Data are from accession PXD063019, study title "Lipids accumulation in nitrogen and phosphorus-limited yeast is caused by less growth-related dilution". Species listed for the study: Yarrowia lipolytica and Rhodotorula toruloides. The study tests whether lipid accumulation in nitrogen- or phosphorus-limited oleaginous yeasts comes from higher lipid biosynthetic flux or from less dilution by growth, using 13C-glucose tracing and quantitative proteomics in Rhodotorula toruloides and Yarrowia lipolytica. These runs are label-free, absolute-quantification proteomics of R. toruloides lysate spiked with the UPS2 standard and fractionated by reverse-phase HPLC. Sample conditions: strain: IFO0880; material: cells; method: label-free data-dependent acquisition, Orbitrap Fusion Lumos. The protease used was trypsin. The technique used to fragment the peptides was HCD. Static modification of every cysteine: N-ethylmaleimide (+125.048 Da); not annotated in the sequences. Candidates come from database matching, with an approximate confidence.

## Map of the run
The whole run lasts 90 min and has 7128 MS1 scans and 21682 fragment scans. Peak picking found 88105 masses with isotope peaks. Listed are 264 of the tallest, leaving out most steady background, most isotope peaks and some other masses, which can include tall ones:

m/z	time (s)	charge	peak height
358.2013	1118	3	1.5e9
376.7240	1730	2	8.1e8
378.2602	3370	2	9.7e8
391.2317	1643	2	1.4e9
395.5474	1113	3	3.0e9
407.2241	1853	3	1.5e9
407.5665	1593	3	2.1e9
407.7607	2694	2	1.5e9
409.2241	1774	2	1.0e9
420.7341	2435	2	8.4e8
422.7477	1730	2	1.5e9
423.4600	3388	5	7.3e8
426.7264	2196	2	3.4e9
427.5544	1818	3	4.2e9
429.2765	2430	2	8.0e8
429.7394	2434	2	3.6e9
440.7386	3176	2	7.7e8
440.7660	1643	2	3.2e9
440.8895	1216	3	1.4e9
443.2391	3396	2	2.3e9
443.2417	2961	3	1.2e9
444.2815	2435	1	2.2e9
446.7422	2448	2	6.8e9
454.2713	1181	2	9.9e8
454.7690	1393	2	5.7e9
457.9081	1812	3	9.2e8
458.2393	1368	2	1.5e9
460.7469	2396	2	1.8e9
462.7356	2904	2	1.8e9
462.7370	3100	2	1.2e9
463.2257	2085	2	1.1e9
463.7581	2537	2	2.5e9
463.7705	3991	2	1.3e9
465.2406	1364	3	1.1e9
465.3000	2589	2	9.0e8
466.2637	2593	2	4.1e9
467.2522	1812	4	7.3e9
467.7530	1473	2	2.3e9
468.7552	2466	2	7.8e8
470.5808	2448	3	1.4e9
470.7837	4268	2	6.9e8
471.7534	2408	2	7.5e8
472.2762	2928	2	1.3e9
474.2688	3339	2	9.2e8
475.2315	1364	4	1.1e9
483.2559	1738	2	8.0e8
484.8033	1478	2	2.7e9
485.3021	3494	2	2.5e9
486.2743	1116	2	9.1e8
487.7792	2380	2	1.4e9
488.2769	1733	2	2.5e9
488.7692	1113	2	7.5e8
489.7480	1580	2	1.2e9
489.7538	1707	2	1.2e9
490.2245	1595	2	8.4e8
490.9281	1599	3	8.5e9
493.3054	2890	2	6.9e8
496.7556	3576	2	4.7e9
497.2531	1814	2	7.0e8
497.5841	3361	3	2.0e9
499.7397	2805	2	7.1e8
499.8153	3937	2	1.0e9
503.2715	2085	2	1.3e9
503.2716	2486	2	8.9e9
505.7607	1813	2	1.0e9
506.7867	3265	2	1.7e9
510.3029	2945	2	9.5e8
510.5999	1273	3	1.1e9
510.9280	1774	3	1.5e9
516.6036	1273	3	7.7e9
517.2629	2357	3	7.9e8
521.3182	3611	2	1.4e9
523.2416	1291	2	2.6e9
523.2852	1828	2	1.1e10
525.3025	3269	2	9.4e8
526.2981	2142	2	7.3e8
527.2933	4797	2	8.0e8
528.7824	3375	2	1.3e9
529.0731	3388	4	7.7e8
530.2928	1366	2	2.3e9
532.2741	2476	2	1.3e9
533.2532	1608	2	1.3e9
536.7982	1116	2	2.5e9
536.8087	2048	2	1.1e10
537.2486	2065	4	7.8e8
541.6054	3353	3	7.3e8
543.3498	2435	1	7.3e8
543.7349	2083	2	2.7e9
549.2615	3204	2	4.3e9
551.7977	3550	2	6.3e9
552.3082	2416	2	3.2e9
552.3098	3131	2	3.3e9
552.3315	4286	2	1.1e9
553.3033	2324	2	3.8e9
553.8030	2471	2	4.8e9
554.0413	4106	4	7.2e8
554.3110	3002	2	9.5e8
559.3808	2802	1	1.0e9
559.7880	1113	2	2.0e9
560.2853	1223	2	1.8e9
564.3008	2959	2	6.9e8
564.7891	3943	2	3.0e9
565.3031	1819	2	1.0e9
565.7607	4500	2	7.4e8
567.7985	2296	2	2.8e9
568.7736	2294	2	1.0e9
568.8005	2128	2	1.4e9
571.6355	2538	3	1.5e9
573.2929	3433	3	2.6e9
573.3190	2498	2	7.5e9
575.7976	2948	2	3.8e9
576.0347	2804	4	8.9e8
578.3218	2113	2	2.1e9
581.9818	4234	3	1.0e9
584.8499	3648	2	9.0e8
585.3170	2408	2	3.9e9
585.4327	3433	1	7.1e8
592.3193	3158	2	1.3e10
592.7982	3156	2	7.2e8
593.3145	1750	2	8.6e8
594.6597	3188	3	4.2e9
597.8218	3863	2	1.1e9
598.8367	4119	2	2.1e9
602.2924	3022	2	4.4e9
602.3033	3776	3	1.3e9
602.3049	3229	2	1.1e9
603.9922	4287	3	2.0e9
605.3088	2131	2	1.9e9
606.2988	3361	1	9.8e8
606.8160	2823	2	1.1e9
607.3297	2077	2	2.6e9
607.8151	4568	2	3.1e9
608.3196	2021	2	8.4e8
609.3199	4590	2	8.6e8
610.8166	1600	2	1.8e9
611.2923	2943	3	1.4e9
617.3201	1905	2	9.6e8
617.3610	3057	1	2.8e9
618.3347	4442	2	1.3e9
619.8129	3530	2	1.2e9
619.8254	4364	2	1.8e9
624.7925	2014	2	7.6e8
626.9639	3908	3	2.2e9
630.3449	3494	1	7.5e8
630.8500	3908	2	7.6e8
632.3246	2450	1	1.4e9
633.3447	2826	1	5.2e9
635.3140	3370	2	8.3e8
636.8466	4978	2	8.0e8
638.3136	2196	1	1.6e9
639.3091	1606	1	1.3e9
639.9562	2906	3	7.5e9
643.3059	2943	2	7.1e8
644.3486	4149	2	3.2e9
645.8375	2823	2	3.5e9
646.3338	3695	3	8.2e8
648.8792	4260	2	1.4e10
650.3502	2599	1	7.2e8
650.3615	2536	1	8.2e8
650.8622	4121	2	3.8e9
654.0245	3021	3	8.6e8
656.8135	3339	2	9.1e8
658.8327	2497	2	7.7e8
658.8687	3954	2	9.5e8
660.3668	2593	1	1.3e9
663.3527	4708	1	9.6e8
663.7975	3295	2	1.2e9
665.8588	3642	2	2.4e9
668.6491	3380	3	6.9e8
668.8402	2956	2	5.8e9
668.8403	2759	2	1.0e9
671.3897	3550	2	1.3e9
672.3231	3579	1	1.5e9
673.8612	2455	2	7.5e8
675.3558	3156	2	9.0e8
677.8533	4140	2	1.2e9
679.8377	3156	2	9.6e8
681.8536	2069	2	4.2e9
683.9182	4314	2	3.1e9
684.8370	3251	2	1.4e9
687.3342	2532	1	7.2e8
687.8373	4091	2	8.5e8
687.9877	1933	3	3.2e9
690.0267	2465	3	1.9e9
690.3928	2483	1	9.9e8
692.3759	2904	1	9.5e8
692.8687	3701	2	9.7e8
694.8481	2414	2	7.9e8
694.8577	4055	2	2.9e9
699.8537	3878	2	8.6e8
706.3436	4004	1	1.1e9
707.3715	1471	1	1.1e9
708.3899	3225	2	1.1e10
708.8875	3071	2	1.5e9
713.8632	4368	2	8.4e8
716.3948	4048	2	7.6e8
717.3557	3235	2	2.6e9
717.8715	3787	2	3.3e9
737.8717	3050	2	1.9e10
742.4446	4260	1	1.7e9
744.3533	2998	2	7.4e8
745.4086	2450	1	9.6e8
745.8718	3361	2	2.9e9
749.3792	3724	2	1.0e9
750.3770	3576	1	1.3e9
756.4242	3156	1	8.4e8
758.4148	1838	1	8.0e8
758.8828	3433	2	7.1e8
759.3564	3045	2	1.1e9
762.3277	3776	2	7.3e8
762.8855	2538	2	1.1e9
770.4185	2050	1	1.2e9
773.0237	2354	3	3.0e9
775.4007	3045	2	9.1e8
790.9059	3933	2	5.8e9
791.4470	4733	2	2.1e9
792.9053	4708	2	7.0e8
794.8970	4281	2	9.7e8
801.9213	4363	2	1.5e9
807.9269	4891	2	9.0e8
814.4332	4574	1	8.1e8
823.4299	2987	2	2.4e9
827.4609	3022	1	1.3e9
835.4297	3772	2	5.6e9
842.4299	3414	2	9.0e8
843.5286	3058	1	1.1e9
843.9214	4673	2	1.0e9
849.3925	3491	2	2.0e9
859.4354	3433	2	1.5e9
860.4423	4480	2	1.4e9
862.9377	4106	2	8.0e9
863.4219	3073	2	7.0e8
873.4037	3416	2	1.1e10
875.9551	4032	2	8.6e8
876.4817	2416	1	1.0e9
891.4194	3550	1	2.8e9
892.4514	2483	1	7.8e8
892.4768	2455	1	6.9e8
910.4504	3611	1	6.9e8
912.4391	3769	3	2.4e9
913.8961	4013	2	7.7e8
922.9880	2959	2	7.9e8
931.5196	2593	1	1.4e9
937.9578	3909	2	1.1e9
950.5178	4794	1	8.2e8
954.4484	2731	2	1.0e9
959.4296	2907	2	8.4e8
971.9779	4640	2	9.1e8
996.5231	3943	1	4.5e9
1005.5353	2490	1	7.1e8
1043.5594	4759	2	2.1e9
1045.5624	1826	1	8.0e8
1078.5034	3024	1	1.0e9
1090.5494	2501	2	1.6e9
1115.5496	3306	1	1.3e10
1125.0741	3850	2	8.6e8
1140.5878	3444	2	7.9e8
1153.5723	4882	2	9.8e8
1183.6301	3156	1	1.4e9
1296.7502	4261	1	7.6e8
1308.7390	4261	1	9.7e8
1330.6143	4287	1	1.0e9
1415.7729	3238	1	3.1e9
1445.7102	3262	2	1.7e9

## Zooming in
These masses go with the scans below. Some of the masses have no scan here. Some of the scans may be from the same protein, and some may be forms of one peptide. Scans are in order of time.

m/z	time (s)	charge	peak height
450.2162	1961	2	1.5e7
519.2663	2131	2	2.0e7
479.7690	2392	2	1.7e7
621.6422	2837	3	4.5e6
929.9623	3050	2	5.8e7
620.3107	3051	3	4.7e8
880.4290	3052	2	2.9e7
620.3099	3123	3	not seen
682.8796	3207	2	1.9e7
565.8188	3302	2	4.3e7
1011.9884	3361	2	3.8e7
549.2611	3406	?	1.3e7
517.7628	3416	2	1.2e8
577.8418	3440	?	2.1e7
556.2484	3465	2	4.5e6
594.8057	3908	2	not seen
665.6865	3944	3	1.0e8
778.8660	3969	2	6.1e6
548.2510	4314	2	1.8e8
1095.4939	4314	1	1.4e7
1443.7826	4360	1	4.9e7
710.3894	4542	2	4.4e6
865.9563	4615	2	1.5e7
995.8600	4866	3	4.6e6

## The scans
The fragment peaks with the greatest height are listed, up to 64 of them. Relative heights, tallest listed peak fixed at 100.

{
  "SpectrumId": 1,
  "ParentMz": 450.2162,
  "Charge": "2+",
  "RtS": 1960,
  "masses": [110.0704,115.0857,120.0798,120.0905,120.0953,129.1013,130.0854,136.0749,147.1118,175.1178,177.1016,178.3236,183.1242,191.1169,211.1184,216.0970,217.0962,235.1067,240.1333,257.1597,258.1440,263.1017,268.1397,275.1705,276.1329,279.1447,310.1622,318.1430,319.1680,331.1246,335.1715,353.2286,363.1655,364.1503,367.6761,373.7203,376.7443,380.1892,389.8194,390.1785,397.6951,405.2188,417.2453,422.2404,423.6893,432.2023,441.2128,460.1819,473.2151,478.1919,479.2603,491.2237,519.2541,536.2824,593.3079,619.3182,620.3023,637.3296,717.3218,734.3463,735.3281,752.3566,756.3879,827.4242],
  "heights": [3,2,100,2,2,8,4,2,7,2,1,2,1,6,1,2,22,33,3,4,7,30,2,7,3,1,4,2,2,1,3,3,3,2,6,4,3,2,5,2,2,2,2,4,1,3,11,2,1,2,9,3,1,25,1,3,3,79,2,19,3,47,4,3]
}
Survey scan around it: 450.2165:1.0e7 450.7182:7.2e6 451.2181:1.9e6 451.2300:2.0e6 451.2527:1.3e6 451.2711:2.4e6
Assigned peaks: 120.08 -> immonium F, 637.33 -> y6, 752.36 -> y7, 235.11 -> a2, 263.10 -> b2, 536.28 -> y5, 734.35 -> y7-H2O, 441.21 -> precursor-H2O 2+, 479.26 -> y4, 129.10 -> y1-H2O, 275.17 -> y2, 258.14 -> y2-NH3, 147.11 -> y1, 367.68 -> y7-H2O 2+, 422.24 -> y3, 130.09 -> y1-NH3, 257.16 -> y2-H2O, 310.16 -> y6-H2O 2+, 276.13 -> int. FQ, 620.30 -> y6-NH3, 619.32 -> y6-H2O, 363.17 -> int. TGGF, 240.13 -> y4 2+, 735.33 -> y7-NH3, 478.19 -> b5, 319.17 -> y6 2+, 364.15 -> b3, 216.10 -> int. TGG, 390.18 -> int. GGFQ, 460.18 -> b5-H2O, 331.12 -> int. DTGG, 519.25 -> y5-NH3
Ranked matches:
#1 FDTGGFQK: very strong

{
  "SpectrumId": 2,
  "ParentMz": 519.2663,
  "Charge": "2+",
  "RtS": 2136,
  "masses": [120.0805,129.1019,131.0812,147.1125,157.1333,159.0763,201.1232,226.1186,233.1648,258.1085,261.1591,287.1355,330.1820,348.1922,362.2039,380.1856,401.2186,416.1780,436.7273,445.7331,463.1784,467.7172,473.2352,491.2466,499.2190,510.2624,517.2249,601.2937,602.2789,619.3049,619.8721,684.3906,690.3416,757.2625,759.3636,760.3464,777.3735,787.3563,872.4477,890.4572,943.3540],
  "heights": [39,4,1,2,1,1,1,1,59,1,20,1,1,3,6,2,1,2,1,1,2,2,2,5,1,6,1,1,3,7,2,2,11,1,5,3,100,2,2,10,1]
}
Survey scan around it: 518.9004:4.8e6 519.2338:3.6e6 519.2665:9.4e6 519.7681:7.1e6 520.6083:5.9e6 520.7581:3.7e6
Assigned peaks: none made
Ranked matches: unassigned

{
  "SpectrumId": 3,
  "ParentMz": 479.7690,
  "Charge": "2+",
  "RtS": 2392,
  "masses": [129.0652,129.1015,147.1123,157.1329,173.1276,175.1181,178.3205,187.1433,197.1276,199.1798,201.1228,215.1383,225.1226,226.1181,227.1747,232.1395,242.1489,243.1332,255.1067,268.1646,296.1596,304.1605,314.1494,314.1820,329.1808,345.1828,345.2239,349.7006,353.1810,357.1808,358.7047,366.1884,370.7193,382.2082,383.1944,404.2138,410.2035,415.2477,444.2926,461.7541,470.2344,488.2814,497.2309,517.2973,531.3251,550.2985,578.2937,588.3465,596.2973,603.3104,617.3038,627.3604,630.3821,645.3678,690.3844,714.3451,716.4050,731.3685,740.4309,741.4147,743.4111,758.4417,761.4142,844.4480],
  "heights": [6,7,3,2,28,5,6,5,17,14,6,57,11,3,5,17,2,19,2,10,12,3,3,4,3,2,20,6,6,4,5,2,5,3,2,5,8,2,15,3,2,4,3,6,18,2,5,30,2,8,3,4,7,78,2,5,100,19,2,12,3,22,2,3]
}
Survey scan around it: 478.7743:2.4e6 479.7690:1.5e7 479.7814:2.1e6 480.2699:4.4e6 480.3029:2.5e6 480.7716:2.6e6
Assigned peaks: 716.41 -> y8, 645.37 -> y7, 215.14 -> a2, 588.35 -> y6, 345.22 -> y3, 243.13 -> b2, 531.33 -> y5, 232.14 -> y2, 444.29 -> y4, 296.16 -> b3-H2O, 225.12 -> b2-H2O, 410.20 -> b5-H2O, 353.18 -> b4-H2O, 129.07 -> int. AG, 349.70 -> y8-H2O 2+, 175.12 -> y1, 358.70 -> y8 2+, 314.18 -> y7-H2O 2+, 627.36 -> y7-H2O, 497.23 -> b6-H2O, 415.25 -> y9 2+, 242.15 -> int. LAG, 596.30 -> b7-H2O
Ranked matches:
#1 ELAGGSVLGR: very strong

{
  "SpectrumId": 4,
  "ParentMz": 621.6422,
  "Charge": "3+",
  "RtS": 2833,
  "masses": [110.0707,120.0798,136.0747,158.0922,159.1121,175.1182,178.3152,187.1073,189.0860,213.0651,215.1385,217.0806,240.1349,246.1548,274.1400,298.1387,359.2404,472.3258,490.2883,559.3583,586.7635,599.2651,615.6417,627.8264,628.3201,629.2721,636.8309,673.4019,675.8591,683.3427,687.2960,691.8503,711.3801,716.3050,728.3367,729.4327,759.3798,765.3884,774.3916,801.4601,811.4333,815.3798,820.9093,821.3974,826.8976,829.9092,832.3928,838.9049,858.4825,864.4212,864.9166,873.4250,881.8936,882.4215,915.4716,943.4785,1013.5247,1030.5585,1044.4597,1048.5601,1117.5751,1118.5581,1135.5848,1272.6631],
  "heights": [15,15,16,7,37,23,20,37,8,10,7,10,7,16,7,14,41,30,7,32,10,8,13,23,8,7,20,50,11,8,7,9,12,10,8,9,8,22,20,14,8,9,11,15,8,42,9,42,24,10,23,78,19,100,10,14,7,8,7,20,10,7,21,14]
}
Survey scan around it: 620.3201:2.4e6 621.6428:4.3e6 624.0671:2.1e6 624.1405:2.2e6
Assigned peaks: 882.42 -> y15 2+, 873.43 -> y15-H2O 2+, 673.40 -> y6, 838.90 -> y14 2+, 829.91 -> y14-H2O 2+, 359.24 -> y3, 187.11 -> b2, 159.11 -> a2, 559.36 -> y5, 472.33 -> y4, 858.48 -> y8, 627.83 -> y11-H2O 2+, 175.12 -> y1, 765.39 -> y13-H2O 2+, 1135.58 -> y10, 1048.56 -> y9, 774.39 -> y13 2+, 636.83 -> y11 2+, 246.15 -> y2, 110.07 -> immonium H, 120.08 -> immonium F, 1272.66 -> y11, 298.14 -> b3-H2O, 801.46 -> y7, 615.64 -> precursor-H2O 3+, 1117.58 -> y10-H2O, 217.08 -> int. SE, 586.76 -> b10-H2O 2+, 815.38 -> b7, 691.85 -> y12-H2O 2+, 628.32 -> y11-NH3 2+, 189.09 -> int. SE-CO, 1030.56 -> y9-H2O, 728.34 -> b6, 1044.46 -> b9-H2O, 687.30 -> b12-H2O 2+, 158.09 -> y1-NH3, 1118.56 -> y10-NH3
Ranked matches:
#1 VSEFQHSW[Trp->Kynurenin]GQNSIIAR: strong

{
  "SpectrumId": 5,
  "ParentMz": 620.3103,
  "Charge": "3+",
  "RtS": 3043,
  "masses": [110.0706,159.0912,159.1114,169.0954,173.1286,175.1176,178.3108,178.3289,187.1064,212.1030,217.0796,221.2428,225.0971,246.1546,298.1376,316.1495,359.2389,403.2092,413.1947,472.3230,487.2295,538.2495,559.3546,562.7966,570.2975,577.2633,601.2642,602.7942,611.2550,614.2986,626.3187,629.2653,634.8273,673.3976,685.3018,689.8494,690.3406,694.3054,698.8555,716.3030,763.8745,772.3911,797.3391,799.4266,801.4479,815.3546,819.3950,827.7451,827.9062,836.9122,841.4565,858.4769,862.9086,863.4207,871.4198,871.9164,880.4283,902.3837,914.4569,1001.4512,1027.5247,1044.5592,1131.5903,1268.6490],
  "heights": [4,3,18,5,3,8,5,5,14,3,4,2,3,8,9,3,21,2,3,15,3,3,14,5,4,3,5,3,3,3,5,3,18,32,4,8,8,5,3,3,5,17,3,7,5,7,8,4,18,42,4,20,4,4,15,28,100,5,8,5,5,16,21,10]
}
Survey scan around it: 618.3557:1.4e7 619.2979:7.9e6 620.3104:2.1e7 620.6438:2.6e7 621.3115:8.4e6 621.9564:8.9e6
Relative to scan 4, this peptide measures about 4.00 Da lighter. Shared peaks include that scan's y1, y2, y3, y4, y5, y6, y7 and y8. Shifted by that mass, divided by the ion's charge: scan 4's y9 to 1044.56, y10 to 1131.59, y11 to 1268.65, y11 2+ to 634.83, y13 2+ to 772.39.
Assigned peaks: 880.43 -> y15 2+, 836.91 -> y14 2+, 673.40 -> y6, 871.92 -> y15-NH3 2+, 359.24 -> y3, 1131.59 -> y10, 858.48 -> y8, 634.83 -> y11 2+, 159.11 -> a2, 827.91 -> y14-H2O 2+, 772.39 -> y13 2+, 1044.56 -> y9, 472.32 -> y4, 871.42 -> y15-H2O 2+, 559.35 -> y5, 187.11 -> b2, 1268.65 -> y11, 298.14 -> b3-H2O, 689.85 -> y12-H2O 2+, 175.12 -> y1, 690.34 -> y12-NH3 2+, 246.15 -> y2, 763.87 -> y13-NH3 2+, 1001.45 -> b8, 626.32 -> y11-NH3 2+, 169.10 -> b2-H2O, 1027.52 -> y9-NH3, 694.31 -> b12 2+, 801.45 -> y7, 841.46 -> y8-NH3, 110.07 -> immonium H, 217.08 -> int. SE, 685.30 -> b12-H2O 2+, 316.15 -> b3, 698.86 -> y12 2+, 159.09 -> immonium W, 225.10 -> int. HS, 413.19 -> int. FQH
Ranked matches:
#1 VSEFQHSWGQNSIIAR: very strong

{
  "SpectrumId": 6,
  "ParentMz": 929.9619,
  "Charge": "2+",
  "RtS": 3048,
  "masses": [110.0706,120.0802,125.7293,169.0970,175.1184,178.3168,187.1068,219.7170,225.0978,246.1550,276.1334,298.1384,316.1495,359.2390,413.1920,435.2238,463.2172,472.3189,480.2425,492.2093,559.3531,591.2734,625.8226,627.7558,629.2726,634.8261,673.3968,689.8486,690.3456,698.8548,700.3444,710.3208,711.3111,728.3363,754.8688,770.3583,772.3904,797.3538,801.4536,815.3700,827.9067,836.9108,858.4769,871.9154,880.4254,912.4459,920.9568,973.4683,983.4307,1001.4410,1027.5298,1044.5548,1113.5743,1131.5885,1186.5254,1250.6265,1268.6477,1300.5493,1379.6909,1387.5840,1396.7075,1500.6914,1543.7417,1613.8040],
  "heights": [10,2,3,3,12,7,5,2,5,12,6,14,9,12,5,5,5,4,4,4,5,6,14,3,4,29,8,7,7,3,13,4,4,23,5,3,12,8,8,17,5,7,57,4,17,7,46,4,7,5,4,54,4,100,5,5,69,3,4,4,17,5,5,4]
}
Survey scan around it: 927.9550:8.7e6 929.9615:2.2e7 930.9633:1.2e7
The same neutral mass as scan 5, in a different charge state and at about the same time. Recurring here: scan 5's y9, y10, y11, y11 2+, y12 2+, y13 2+, y14 2+ and y15 2+.
Assigned peaks: 1131.59 -> y10, 1268.65 -> y11, 858.48 -> y8, 1044.55 -> y9, 920.96 -> precursor-H2O 2+, 634.83 -> y11 2+, 728.34 -> b6, 880.43 -> y15 2+, 815.37 -> b7, 1396.71 -> y12, 298.14 -> b3-H2O, 625.82 -> y11-H2O 2+, 175.12 -> y1, 359.24 -> y3, 772.39 -> y13 2+, 246.16 -> y2, 110.07 -> immonium H, 316.15 -> b3, 673.40 -> y6, 797.35 -> b7-H2O, 801.45 -> y7, 690.35 -> y12-NH3 2+, 689.85 -> y12-H2O 2+, 836.91 -> y14 2+, 983.43 -> b8-H2O, 276.13 -> int. FQ, 591.27 -> b5, 827.91 -> y14-H2O 2+, 225.10 -> int. HS, 559.35 -> y5, 1250.63 -> y11-H2O, 1500.69 -> b13, 1186.53 -> b10, 187.11 -> b2, 463.22 -> b4, 1001.44 -> b8, 413.19 -> int. FQH, 435.22 -> a4, 871.92 -> y15-NH3 2+, 492.21 -> int. SEFQ, 1113.57 -> y10-H2O, 1379.69 -> y12-NH3, 710.32 -> b6-H2O, 472.32 -> y4, 1387.58 -> b12, 1027.53 -> y9-NH3, 711.31 -> b6-NH3, 698.85 -> y12 2+, 169.10 -> b2-H2O, 120.08 -> immonium F
Ranked matches:
#1 VSEFQHSWGQNSIIAR: very strong

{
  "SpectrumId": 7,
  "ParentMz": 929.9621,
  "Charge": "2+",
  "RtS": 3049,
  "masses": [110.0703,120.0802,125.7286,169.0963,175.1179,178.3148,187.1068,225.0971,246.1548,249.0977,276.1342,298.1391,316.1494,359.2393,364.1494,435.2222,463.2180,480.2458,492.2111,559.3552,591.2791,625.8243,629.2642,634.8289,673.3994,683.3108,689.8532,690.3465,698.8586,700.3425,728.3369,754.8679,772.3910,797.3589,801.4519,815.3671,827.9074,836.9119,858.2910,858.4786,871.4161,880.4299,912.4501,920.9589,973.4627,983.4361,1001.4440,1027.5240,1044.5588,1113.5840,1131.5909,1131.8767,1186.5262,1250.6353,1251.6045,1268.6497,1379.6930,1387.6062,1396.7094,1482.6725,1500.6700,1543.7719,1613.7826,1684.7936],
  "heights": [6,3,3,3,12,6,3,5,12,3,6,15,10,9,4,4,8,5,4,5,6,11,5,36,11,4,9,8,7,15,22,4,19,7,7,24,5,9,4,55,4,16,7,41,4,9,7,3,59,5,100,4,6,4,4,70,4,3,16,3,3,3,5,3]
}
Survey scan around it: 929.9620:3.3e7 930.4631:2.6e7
The same precursor as scan 6 and at about the same time. The peaks in common include that scan's y10, y11, y11 2+, y12, y12 2+, y13 2+, y14 2+ and y15 2+.
Assigned peaks: 1131.59 -> y10, 1268.65 -> y11, 1044.56 -> y9, 858.48 -> y8, 920.96 -> precursor-H2O 2+, 634.83 -> y11 2+, 815.37 -> b7, 728.34 -> b6, 772.39 -> y13 2+, 880.43 -> y15 2+, 1396.71 -> y12, 700.34 -> a6, 298.14 -> b3-H2O, 175.12 -> y1, 246.15 -> y2, 625.82 -> y11-H2O 2+, 673.40 -> y6, 316.15 -> b3, 359.24 -> y3, 983.44 -> b8-H2O, 689.85 -> y12-H2O 2+, 836.91 -> y14 2+, 463.22 -> b4, 690.35 -> y12-NH3 2+, 698.86 -> y12 2+, 797.36 -> b7-H2O, 801.45 -> y7, 1001.44 -> b8, 591.28 -> b5, 276.13 -> int. FQ, 1186.53 -> b10, 110.07 -> immonium H, 559.36 -> y5, 1113.58 -> y10-H2O, 827.91 -> y14-H2O 2+, 1613.78 -> b14, 225.10 -> int. HS, 435.22 -> a4, 1250.64 -> y11-H2O, 364.15 -> int. SEF, 1379.69 -> y12-NH3, 871.42 -> y15-H2O 2+, 492.21 -> int. SEFQ, 1543.77 -> y13, 169.10 -> b2-H2O, 1482.67 -> b13-H2O, 1027.52 -> y9-NH3, 120.08 -> immonium F, 1684.79 -> b15, 1387.61 -> b12, 187.11 -> b2, 1500.67 -> b13
Ranked matches:
#1 VSEFQHSWGQNSIIAR: very strong

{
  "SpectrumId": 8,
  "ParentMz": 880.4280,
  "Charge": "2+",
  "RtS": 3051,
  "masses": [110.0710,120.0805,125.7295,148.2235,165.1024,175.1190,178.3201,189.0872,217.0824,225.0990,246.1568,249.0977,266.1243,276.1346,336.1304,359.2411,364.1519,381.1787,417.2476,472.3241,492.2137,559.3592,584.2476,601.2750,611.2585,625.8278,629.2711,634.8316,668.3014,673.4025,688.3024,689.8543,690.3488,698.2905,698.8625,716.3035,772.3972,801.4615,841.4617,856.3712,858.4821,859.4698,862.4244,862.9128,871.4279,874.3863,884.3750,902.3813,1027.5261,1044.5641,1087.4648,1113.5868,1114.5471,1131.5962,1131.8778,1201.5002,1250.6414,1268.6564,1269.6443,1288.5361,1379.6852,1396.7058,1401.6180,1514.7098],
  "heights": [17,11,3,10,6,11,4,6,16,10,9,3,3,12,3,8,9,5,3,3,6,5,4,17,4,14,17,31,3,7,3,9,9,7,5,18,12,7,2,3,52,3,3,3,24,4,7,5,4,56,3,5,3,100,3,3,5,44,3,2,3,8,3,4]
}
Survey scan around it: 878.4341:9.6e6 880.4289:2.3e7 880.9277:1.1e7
Against scan 5, the neutral mass is about 99.07 Da lighter. The two peak together, so the shorter may have broken off the longer in the ion source. Recurring here: that scan's y7, y8, y9, y10, y11, y11 2+, y12 2+ and y13 2+. Moved by the same mass: scan 5's b3 to 217.08 (b2 here), b8 to 902.38 (b7 here).
Assigned peaks: 1131.60 -> y10, 1044.56 -> y9, 858.48 -> y8, 1268.66 -> y11, 634.83 -> y11 2+, 871.43 -> precursor-H2O 2+, 716.30 -> b6, 110.07 -> immonium H, 601.28 -> a5, 629.27 -> b5, 217.08 -> b2, 625.83 -> y11-H2O 2+, 772.40 -> y13 2+, 276.13 -> int. FQ, 120.08 -> immonium F, 175.12 -> y1, 225.10 -> int. HS, 364.15 -> b3, 246.16 -> y2, 689.85 -> y12-H2O 2+, 690.35 -> y12-NH3 2+, 359.24 -> y3, 1396.71 -> y12, 884.38 -> b7-H2O, 673.40 -> y6, 801.46 -> y7, 698.29 -> b6-H2O, 492.21 -> b4, 189.09 -> a2, 902.38 -> b7, 559.36 -> y5, 698.86 -> y12 2+, 1113.59 -> y10-H2O, 1250.64 -> y11-H2O, 874.39 -> a7, 611.26 -> b5-H2O, 1027.53 -> y9-NH3, 1514.71 -> b13, 266.12 -> int. QH, 1401.62 -> b12, 1201.50 -> b10, 472.32 -> y4, 1379.69 -> y12-NH3, 1087.46 -> b9, 1288.54 -> b11, 841.46 -> y8-NH3
Ranked matches:
#1 SEFQHSWGQNSIIAR: very strong

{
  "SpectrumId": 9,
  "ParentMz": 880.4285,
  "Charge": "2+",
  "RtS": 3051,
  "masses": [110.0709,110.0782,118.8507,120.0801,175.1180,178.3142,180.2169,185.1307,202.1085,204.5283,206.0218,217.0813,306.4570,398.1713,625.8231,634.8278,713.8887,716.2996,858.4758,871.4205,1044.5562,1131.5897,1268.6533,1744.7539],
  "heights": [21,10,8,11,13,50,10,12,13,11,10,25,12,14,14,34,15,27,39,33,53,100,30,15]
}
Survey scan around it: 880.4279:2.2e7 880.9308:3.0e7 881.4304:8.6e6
Same precursor as scan 8 and at about the same time. Recurring here: that scan's b2, b6, y1, y8, y9, y10, y11 and y11 2+.
Assigned peaks: 1131.59 -> y10, 1044.56 -> y9, 858.48 -> y8, 634.83 -> y11 2+, 871.42 -> precursor-H2O 2+, 1268.65 -> y11, 716.30 -> b6, 217.08 -> b2, 110.07 -> immonium H, 625.82 -> y11-H2O 2+, 175.12 -> y1, 120.08 -> immonium F
Ranked matches:
#1 SEFQHSWGQNSIIAR: strong

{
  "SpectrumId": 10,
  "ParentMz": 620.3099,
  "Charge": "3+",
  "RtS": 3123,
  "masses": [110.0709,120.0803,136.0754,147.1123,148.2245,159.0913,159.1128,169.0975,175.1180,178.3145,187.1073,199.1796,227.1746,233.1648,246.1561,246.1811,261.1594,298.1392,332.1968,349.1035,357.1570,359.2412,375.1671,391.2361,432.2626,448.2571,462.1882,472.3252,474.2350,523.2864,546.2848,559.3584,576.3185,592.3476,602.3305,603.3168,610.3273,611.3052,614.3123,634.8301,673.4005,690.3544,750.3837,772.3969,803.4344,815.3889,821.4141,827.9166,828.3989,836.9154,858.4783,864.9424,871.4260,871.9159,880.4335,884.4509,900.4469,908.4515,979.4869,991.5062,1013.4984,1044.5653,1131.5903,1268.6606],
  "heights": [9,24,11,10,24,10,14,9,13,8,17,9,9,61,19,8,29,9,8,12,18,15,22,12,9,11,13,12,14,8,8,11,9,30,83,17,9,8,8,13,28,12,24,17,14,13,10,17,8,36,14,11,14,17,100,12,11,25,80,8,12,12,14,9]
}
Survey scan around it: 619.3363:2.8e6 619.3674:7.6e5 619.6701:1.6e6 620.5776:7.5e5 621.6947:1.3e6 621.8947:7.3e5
The same precursor as scan 5. Recurring here: scan 5's y8, y9, y10, y11, y11 2+, y13 2+, y14 2+ and y15 2+.
Assigned peaks: 880.43 -> y15 2+, 836.92 -> y14 2+, 673.40 -> y6, 120.08 -> immonium F, 246.16 -> y2, 187.11 -> b2, 827.92 -> y14-H2O 2+, 772.40 -> y13 2+, 871.92 -> y15-NH3 2+, 359.24 -> y3, 159.11 -> a2, 858.48 -> y8, 871.43 -> y15-H2O 2+, 1131.59 -> y10, 175.12 -> y1, 634.83 -> y11 2+, 472.33 -> y4, 690.35 -> y12-NH3 2+, 1044.57 -> y9, 559.36 -> y5, 159.09 -> immonium W, 1268.66 -> y11, 227.17 -> int. II, 298.14 -> b3-H2O, 199.18 -> int. II-CO, 110.07 -> immonium H, 169.10 -> b2-H2O, 828.40 -> y14-NH3 2+, 614.31 -> precursor-H2O 3+
Ranked matches:
#1 VSEFQHSWGQNSIIAR: very strong
Another precursor seems to contribute: FIASAGFDNAVK (2+), giving 147.11 -> y1, 246.18 -> y2, 261.16 -> b2, 332.20 -> b3, 750.38 -> y7, 821.41 -> y8, 908.45 -> y9, 979.49 -> y10

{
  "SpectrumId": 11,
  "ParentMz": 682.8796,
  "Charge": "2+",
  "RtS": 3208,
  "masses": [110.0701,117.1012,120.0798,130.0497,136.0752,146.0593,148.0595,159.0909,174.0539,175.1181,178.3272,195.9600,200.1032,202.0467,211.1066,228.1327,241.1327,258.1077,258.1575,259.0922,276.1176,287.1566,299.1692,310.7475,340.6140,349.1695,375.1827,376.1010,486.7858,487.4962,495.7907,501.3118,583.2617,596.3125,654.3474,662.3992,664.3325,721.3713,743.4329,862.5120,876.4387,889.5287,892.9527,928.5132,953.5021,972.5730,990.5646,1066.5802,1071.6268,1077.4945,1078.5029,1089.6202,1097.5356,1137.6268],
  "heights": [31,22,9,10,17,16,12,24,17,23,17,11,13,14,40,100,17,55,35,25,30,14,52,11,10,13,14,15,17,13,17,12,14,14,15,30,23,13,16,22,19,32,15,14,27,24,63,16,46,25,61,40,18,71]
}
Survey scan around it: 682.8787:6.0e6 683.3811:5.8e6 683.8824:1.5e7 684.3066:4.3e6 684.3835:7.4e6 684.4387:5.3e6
Assigned peaks: 228.13 -> b2, 1137.63 -> y10, 990.56 -> b9, 258.11 -> y2-H2O, 299.17 -> b3, 1071.63 -> b10-H2O, 1089.62 -> b10, 211.11 -> b2-NH3, 889.53 -> b8, 110.07 -> immonium H, 276.12 -> y2, 953.50 -> y8, 259.09 -> y2-NH3, 972.57 -> b9-H2O, 495.79 -> b9 2+, 486.79 -> b9-H2O 2+, 1066.58 -> y9, 375.18 -> y3, 200.10 -> int. QA, 148.06 -> y1, 130.05 -> y1-H2O
Ranked matches:
#1 VQALLQHVTVQE: very strong

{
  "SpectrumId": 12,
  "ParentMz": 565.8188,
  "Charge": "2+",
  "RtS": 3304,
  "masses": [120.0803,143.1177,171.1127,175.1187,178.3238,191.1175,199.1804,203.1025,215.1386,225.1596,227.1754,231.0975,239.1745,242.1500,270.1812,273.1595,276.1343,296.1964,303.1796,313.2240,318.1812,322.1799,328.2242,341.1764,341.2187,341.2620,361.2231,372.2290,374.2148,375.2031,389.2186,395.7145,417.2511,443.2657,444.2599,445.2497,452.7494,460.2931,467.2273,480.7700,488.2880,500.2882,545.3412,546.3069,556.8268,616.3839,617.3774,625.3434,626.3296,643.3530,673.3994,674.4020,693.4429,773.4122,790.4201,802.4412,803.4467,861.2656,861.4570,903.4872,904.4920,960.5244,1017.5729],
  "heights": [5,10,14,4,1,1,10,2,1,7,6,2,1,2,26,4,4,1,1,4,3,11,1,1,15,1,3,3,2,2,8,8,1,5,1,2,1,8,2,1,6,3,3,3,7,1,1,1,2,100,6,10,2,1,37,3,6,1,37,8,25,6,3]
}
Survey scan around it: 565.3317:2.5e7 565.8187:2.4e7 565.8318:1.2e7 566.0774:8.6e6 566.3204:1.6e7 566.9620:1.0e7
Assigned peaks: 643.35 -> y6, 790.42 -> y7, 861.46 -> y8, 270.18 -> b3, 341.22 -> b4, 171.11 -> b2, 322.18 -> y6 2+, 143.12 -> a2, 460.29 -> a5, 395.71 -> y7 2+, 960.52 -> y9, 488.29 -> b5, 120.08 -> immonium F, 313.22 -> a4, 175.12 -> y1, 318.18 -> int. VAF, 626.33 -> y6-NH3, 445.25 -> y4, 374.21 -> y3, 625.34 -> y6-H2O, 303.18 -> y2, 480.77 -> y9 2+
Ranked matches:
#1 GLVAFPTAAQR: very strong

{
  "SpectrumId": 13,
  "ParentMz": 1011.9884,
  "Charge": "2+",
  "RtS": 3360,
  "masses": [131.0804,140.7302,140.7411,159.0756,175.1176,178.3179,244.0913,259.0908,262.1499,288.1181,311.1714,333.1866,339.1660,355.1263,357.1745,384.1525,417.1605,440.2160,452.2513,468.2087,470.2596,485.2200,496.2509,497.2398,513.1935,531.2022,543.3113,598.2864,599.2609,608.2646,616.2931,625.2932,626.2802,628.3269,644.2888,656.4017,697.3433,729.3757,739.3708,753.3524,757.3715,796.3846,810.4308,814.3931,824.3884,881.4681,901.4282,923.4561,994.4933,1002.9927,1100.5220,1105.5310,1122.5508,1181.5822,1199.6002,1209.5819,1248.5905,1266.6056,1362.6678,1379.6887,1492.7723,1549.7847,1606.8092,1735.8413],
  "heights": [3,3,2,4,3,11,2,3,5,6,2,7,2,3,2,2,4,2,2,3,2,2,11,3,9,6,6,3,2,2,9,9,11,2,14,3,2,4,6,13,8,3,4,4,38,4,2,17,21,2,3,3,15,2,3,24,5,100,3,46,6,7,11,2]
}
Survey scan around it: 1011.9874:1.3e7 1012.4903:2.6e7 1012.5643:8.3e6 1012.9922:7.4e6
Assigned peaks: 1266.61 -> y12, 1379.69 -> y13, 824.39 -> y7, 1209.58 -> y11, 994.49 -> y9, 923.46 -> y8, 1122.55 -> y10, 644.29 -> b7, 753.35 -> y6, 1606.81 -> y16, 626.28 -> b7-H2O, 496.25 -> y4, 513.19 -> b6-H2O, 625.29 -> y5, 616.29 -> a7, 757.37 -> b8, 1549.78 -> y15, 333.19 -> y3, 288.12 -> b3, 1492.77 -> y14, 531.20 -> b6, 1248.59 -> y12-H2O, 262.15 -> y2, 159.08 -> b2, 729.38 -> a8, 814.39 -> b9, 417.16 -> b4, 175.12 -> y1, 796.38 -> b9-H2O, 259.09 -> int. EE, 1100.52 -> b12, 1105.53 -> y10-NH3, 131.08 -> a2, 1362.67 -> y13-NH3, 244.09 -> int. EGG, 1181.58 -> b13-H2O, 608.26 -> y5-NH3, 357.17 -> int. EGGL, 901.43 -> b10
Ranked matches:
#1 SAEEGGLLGSQAVAQEYASR: very strong

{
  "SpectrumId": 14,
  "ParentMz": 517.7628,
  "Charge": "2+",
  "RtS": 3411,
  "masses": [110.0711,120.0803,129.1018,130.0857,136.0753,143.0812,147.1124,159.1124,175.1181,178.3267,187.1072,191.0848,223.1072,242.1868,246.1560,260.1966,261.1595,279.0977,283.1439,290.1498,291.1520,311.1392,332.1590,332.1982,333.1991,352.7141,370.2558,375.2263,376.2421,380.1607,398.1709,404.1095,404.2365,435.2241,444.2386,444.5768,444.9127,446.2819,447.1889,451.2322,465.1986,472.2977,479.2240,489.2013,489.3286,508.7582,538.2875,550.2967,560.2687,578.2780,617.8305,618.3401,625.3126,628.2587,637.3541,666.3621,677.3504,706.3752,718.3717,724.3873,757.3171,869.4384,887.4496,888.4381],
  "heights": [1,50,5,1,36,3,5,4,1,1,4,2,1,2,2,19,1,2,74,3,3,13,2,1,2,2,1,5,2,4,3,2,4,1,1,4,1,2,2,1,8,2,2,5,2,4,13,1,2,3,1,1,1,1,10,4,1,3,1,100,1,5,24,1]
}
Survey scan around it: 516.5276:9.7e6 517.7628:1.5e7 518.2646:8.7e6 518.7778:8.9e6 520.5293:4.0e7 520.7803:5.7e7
Assigned peaks: 724.39 -> y6, 283.14 -> a2, 120.08 -> immonium F, 136.08 -> immonium Y, 887.45 -> y7, 260.20 -> y2, 538.29 -> y4, 311.14 -> b2, 637.35 -> y5, 465.20 -> int. SVYD, 375.23 -> y3, 147.11 -> y1, 869.44 -> y7-H2O, 129.10 -> y1-H2O, 187.11 -> int. SV, 508.76 -> precursor-H2O 2+, 380.16 -> b3-H2O, 159.11 -> int. SV-CO, 398.17 -> b3, 706.38 -> y6-H2O, 479.22 -> b4-H2O, 279.10 -> int. YD, 242.19 -> y2-H2O, 757.32 -> b6-H2O, 130.09 -> y1-NH3, 435.22 -> y7-H2O 2+
Ranked matches:
#1 FYSVYDLK: very strong

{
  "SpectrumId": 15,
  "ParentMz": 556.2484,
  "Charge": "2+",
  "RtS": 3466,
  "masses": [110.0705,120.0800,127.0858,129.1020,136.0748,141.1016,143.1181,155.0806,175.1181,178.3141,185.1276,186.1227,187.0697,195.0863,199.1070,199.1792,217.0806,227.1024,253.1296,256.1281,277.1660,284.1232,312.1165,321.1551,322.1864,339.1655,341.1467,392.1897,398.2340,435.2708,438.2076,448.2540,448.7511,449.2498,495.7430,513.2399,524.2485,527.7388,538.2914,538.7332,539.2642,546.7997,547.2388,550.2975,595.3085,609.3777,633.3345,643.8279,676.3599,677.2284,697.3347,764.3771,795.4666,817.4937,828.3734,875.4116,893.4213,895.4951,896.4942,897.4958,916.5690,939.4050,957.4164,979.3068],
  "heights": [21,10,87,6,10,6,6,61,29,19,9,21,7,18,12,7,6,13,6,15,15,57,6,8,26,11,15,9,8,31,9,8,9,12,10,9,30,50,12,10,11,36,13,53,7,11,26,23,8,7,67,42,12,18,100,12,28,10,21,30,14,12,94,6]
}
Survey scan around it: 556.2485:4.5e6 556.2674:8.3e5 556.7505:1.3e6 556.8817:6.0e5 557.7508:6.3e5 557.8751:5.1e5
Assigned peaks: 828.37 -> y6, 957.42 -> y7, 127.09 -> a2, 697.33 -> y5, 155.08 -> b2, 284.12 -> b3, 550.30 -> y4, 527.74 -> y8 2+, 764.38 -> y6-CH4SO, 435.27 -> y3, 524.25 -> precursor-CH4SO 2+, 175.12 -> y1, 893.42 -> y7-CH4SO, 322.19 -> y2, 633.33 -> y5-CH4SO, 256.13 -> a3, 547.24 -> precursor-H2O 2+, 227.10 -> int. PE, 199.11 -> int. PE-CO, 939.41 -> y7-H2O, 120.08 -> immonium F, 677.23 -> b6
Ranked matches:
#1 GPEMM[Oxidation]DLFR: very strong

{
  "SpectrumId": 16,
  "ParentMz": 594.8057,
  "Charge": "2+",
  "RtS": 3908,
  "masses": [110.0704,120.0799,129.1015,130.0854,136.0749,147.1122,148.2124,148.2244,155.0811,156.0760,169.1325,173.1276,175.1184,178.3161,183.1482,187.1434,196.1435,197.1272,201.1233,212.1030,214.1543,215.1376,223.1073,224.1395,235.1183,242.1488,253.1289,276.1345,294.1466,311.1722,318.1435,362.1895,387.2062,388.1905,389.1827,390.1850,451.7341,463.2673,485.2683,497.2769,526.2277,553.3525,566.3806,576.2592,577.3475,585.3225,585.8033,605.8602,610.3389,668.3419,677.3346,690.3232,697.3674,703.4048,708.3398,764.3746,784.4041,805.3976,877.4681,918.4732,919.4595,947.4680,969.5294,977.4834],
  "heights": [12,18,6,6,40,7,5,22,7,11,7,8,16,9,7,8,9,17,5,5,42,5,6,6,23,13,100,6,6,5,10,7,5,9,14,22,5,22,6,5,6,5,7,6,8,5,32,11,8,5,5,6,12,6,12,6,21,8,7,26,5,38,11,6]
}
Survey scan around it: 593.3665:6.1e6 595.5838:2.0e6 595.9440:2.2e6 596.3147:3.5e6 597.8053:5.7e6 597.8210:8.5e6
Assigned peaks: 253.13 -> y2, 214.15 -> a2, 136.07 -> immonium Y, 947.47 -> y8, 585.80 -> precursor-H2O 2+, 918.47 -> b8-H2O, 235.12 -> y2-H2O, 463.27 -> y4, 784.40 -> y7, 120.08 -> immonium F, 242.15 -> b2, 110.07 -> immonium H, 697.37 -> y6, 708.34 -> b6-H2O, 156.08 -> y1, 388.19 -> b3-NH3, 610.34 -> y5, 805.40 -> b7-H2O, 224.14 -> b2-H2O, 387.21 -> b3-H2O, 919.46 -> b8-NH3
Ranked matches:
#1 QIYSSFPIPH: very strong

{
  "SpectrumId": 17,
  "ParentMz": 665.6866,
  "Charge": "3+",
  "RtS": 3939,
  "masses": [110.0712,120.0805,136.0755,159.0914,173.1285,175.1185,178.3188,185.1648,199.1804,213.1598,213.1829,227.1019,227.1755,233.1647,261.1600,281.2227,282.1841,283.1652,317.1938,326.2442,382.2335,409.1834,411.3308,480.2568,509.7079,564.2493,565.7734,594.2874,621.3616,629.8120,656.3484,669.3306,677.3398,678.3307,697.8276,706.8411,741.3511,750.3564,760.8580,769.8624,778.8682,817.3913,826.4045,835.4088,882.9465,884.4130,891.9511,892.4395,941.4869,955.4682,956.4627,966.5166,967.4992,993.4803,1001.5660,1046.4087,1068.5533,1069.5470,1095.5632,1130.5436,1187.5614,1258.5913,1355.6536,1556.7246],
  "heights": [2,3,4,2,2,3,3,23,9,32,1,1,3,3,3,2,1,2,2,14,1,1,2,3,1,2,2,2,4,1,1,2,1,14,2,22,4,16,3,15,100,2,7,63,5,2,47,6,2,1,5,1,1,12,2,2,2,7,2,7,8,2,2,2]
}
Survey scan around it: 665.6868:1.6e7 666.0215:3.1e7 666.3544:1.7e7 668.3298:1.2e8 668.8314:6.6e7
Assigned peaks: 778.87 -> y15 2+, 835.41 -> y16 2+, 891.95 -> y17 2+, 213.16 -> b2, 185.16 -> a2, 706.84 -> y13 2+, 750.36 -> y14 2+, 769.86 -> y15-H2O 2+, 678.33 -> y12 2+, 326.24 -> b3, 993.48 -> y8, 199.18 -> int. II-CO, 1187.56 -> y10, 826.40 -> y16-H2O 2+, 1130.54 -> y9, 892.44 -> y7, 882.95 -> y17-H2O 2+, 741.35 -> y14-H2O 2+, 136.08 -> immonium Y, 227.18 -> int. II, 480.26 -> y4, 175.12 -> y1, 1355.65 -> y12, 565.77 -> y9 2+, 1258.59 -> y11, 594.29 -> y10 2+, 669.33 -> y12-H2O 2+, 1556.72 -> y15, 941.49 -> y18 2+, 317.19 -> y3, 110.07 -> immonium H
Ranked matches:
#1 LVIIGSGPAGHTCAIYAAR: very strong

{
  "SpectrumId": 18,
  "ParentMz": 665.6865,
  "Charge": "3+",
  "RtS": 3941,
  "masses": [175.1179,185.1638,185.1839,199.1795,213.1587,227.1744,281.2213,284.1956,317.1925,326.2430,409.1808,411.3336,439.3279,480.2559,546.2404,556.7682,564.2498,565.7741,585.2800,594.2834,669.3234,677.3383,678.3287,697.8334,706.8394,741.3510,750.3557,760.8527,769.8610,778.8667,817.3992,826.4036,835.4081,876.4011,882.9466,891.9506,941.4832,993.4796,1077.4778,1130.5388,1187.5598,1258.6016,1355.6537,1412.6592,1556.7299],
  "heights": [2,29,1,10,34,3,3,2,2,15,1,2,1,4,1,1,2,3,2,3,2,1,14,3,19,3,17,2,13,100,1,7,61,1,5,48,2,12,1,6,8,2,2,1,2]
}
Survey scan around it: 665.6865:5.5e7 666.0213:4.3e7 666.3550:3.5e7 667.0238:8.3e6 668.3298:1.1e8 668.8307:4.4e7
Same precursor as scan 17 and at about the same time. The peaks in common include scan 17's y12 2+, y13 2+, y14 2+, y15, y15 2+, y16 2+, y17 2+ and y18 2+.
Assigned peaks: 778.87 -> y15 2+, 835.41 -> y16 2+, 891.95 -> y17 2+, 213.16 -> b2, 185.16 -> a2, 706.84 -> y13 2+, 750.36 -> y14 2+, 326.24 -> b3, 678.33 -> y12 2+, 769.86 -> y15-H2O 2+, 993.48 -> y8, 199.18 -> int. II-CO, 1187.56 -> y10, 826.40 -> y16-H2O 2+, 1130.54 -> y9, 882.95 -> y17-H2O 2+, 480.26 -> y4, 227.17 -> int. II, 741.35 -> y14-H2O 2+, 594.28 -> y10 2+, 565.77 -> y9 2+, 697.83 -> y13-H2O 2+, 1355.65 -> y12, 175.12 -> y1, 941.48 -> y18 2+, 669.32 -> y12-H2O 2+, 1556.73 -> y15, 1258.60 -> y11, 317.19 -> y3, 411.33 -> a4, 585.28 -> y10-H2O 2+, 284.20 -> int. IIG, 439.33 -> b4, 556.77 -> y9-H2O 2+, 1412.66 -> y13
Ranked matches:
#1 LVIIGSGPAGHTCAIYAAR: very strong

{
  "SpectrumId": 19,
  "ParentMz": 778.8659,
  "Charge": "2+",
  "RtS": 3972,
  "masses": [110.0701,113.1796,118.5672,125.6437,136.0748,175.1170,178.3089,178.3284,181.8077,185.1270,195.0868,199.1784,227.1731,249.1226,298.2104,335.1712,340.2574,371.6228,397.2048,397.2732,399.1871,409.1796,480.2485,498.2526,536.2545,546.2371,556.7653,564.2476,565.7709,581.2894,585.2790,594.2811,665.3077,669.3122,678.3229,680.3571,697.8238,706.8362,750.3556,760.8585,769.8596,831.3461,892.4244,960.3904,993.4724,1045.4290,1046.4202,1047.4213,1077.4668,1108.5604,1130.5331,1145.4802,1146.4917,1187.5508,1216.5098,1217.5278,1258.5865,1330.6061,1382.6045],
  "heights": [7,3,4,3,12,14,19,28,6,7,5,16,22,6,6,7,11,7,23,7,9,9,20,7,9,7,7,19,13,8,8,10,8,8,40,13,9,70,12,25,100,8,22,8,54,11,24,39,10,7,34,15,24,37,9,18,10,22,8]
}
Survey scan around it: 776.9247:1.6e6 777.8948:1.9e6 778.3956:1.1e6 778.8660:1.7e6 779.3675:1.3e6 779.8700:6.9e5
Relative to scan 18, this peptide measures about 438.32 Da lighter. Recurring here: that scan's y9, y9 2+, y10, y10 2+, y11, y12 2+, y13 2+ and y14 2+.
Assigned peaks: 769.86 -> precursor-H2O 2+, 706.84 -> y13 2+, 993.47 -> y8, 678.32 -> y12 2+, 1187.55 -> y10, 1130.53 -> y9, 892.42 -> y7, 480.25 -> y4, 564.25 -> b7, 175.12 -> y1, 565.77 -> y9 2+, 750.36 -> y14 2+, 136.07 -> immonium Y, 594.28 -> y10 2+, 1077.47 -> b11, 1258.59 -> y11, 409.18 -> b6-H2O, 536.25 -> a7, 697.82 -> y13-H2O 2+, 669.31 -> y12-H2O 2+, 1382.60 -> b14, 585.28 -> y10-H2O 2+, 556.77 -> y9-H2O 2+, 110.07 -> immonium H, 546.24 -> b7-H2O, 185.13 -> int. AI, 195.09 -> int. GH
Ranked matches:
#1 GSGPAGHTCAIYAAR: very strong

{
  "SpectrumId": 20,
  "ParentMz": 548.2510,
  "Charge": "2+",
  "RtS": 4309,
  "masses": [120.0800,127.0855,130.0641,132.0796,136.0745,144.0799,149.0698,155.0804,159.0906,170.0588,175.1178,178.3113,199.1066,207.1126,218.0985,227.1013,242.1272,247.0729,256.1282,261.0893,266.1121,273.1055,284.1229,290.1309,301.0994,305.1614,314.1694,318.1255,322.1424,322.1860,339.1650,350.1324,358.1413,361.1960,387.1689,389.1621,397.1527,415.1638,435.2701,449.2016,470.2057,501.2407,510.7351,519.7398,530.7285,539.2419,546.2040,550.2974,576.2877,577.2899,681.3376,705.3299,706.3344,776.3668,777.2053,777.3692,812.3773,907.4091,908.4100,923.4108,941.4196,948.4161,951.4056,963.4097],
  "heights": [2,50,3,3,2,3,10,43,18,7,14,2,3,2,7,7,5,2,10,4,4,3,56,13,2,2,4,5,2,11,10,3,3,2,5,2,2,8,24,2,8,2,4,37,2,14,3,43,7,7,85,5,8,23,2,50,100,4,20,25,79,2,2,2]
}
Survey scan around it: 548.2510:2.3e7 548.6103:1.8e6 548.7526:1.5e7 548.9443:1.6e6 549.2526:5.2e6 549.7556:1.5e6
Compared with scan 15, this peptide measures about 15.99 Da lighter. Shared peaks include scan 15's b2, b3, y1, y2, y3 and y4. Moved by the same mass, divided by the ion's charge: that scan's y5 to 681.34, y6 to 812.38, y7 to 941.42, y8 2+ to 519.74.
Assigned peaks: 812.38 -> y6, 681.34 -> y5, 941.42 -> y7, 284.12 -> b3, 127.09 -> a2, 155.08 -> b2, 550.30 -> y4, 519.74 -> y8 2+, 923.41 -> y7-H2O, 435.27 -> y3, 175.12 -> y1, 539.24 -> precursor-H2O 2+, 322.19 -> y2, 256.13 -> a3, 415.16 -> b4, 227.10 -> int. PE, 387.17 -> a4, 261.09 -> int. EM, 266.11 -> b3-H2O, 510.74 -> y8-H2O 2+, 358.14 -> int. PEM, 546.20 -> b5, 199.11 -> int. PE-CO, 305.16 -> y2-NH3, 247.07 -> int. MD, 120.08 -> immonium F, 397.15 -> b4-H2O
Ranked matches:
#1 GPEMMDLFR: very strong

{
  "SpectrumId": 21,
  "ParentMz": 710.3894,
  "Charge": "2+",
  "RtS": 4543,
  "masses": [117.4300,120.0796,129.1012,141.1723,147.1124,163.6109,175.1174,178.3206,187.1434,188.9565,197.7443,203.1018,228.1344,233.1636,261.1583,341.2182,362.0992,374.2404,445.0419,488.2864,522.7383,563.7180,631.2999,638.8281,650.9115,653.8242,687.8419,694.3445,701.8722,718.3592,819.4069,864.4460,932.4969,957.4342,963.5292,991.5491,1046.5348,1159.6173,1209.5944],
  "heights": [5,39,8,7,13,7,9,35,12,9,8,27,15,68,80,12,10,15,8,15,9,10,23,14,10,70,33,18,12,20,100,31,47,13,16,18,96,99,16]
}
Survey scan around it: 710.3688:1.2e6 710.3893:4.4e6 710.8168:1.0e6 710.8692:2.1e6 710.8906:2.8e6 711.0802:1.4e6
Assigned peaks: 819.41 -> y7, 1159.62 -> y10, 1046.53 -> y9, 261.16 -> b2, 233.16 -> a2, 932.50 -> y8, 120.08 -> immonium F, 718.36 -> y6, 488.29 -> b4, 374.24 -> b3, 228.13 -> int. LN, 147.11 -> y1, 701.87 -> precursor-NH3 2+, 341.22 -> int. LLN, 129.10 -> y1-H2O
Ranked matches:
#1 FLLNLTEEEAIK: very strong

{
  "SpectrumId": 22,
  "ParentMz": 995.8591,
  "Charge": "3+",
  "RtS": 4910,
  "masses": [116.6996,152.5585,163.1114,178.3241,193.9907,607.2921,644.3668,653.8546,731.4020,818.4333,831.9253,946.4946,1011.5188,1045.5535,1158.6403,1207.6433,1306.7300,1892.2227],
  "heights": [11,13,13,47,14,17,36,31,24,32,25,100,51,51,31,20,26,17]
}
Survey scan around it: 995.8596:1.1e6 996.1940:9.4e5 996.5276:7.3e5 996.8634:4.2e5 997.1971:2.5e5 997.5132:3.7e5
Assigned peaks: 946.49 -> y10, 1045.55 -> y11, 1011.52 -> b10, 644.37 -> y6, 818.43 -> y8, 1158.64 -> y12, 653.85 -> b13 2+, 1306.73 -> b13, 831.93 -> b17-H2O 2+, 731.40 -> y7, 1207.64 -> b12
Ranked matches:
#1 VVVGAHIDGYPVVSGETFIVGASSPITGTR: strong

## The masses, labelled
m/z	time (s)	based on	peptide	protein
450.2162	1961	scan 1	FDTGGFQK	FGENESH: predicted gene_10.142 protein (A0A0K3CIG3)
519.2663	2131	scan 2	not assigned	-
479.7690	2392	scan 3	ELAGGSVLGR	FGENESH: predicted gene_2.293 protein (A0A0K3C8R7)
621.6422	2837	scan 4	VSEFQHSW[Trp->Kynurenin]GQNSIIAR	Peptide hydrolase (A0A0K3CF20)
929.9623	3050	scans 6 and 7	VSEFQHSWGQNSIIAR	Peptide hydrolase (A0A0K3CF20)
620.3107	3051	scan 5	VSEFQHSWGQNSIIAR	Peptide hydrolase (A0A0K3CF20)
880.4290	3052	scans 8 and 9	SEFQHSWGQNSIIAR	Peptide hydrolase (A0A0K3CF20)
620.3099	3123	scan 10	VSEFQHSWGQNSIIAR	Peptide hydrolase (A0A0K3CF20)
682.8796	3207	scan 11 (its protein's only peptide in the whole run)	VQALLQHVTVQE	RHTO0S08e02762g1_1 (A0A061B272) (rests on one peptide)
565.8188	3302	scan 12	GLVAFPTAAQR	RHTO0S03e05490g1_1 (A0A061AS41)
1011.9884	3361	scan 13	SAEEGGLLGSQAVAQEYASR	Peptide hydrolase (A0A0K3CF20)
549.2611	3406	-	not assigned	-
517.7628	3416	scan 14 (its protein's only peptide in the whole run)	FYSVYDLK	Aspartyl proteinase (A0A2T0A1H4) (rests on one peptide)
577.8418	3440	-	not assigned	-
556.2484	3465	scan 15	GPEMM[Oxidation]DLFR	Thioredoxin reductase (A0A2T0A2V4)
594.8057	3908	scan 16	QIYSSFPIPH	FGENESH: predicted gene_2.293 protein (A0A0K3C8R7)
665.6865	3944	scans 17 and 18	LVIIGSGPAGHTCAIYAAR	Thioredoxin reductase (A0A2T0A2V4)
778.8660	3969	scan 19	GSGPAGHTCAIYAAR	Thioredoxin reductase (A0A2T0A2V4)
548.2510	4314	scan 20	GPEMMDLFR	Thioredoxin reductase (A0A2T0A2V4)
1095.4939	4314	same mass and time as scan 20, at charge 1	GPEMMDLFR	Thioredoxin reductase (A0A2T0A2V4)
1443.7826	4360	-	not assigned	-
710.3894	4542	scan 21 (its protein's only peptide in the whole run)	FLLNLTEEEAIK	Phosphatidylinositol 3-kinase VPS34 (A0A0K3C710) (rests on one peptide)
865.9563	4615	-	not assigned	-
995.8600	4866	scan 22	VVVGAHIDGYPVVSGETFIVGASSPITGTR	RHTO0S03e05490g1_1 (A0A061AS41)

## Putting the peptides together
- Scans 3 and 16: 2 peptides of FGENESH: predicted gene_2.293 protein (FGENESH: predicted gene_2.293, A0A0K3C8R7). These scans cover residues 727-736 and 757-766 of its 848 residues.
- Scans 4, 5, 6, 7, 8, 9, 10 and 13: 3 peptides of Peptide hydrolase (FGENESH: predicted gene_6.336, A0A0K3CF20). These scans cover residues 196-211 and 281-300 of its 783 residues.
- Scans 12 and 22: 2 peptides of RHTO0S03e05490g1_1 (RHTO0S_03e05490g, A0A061AS41). These scans cover residues 112-141 and 205-215 of its 383 residues.
- Scans 15, 17, 18, 19 and 20: 3 peptides of Thioredoxin reductase (AAT19DRAFT_9688, A0A2T0A2V4). These scans cover residues 91-109 and 149-157 of its 407 residues.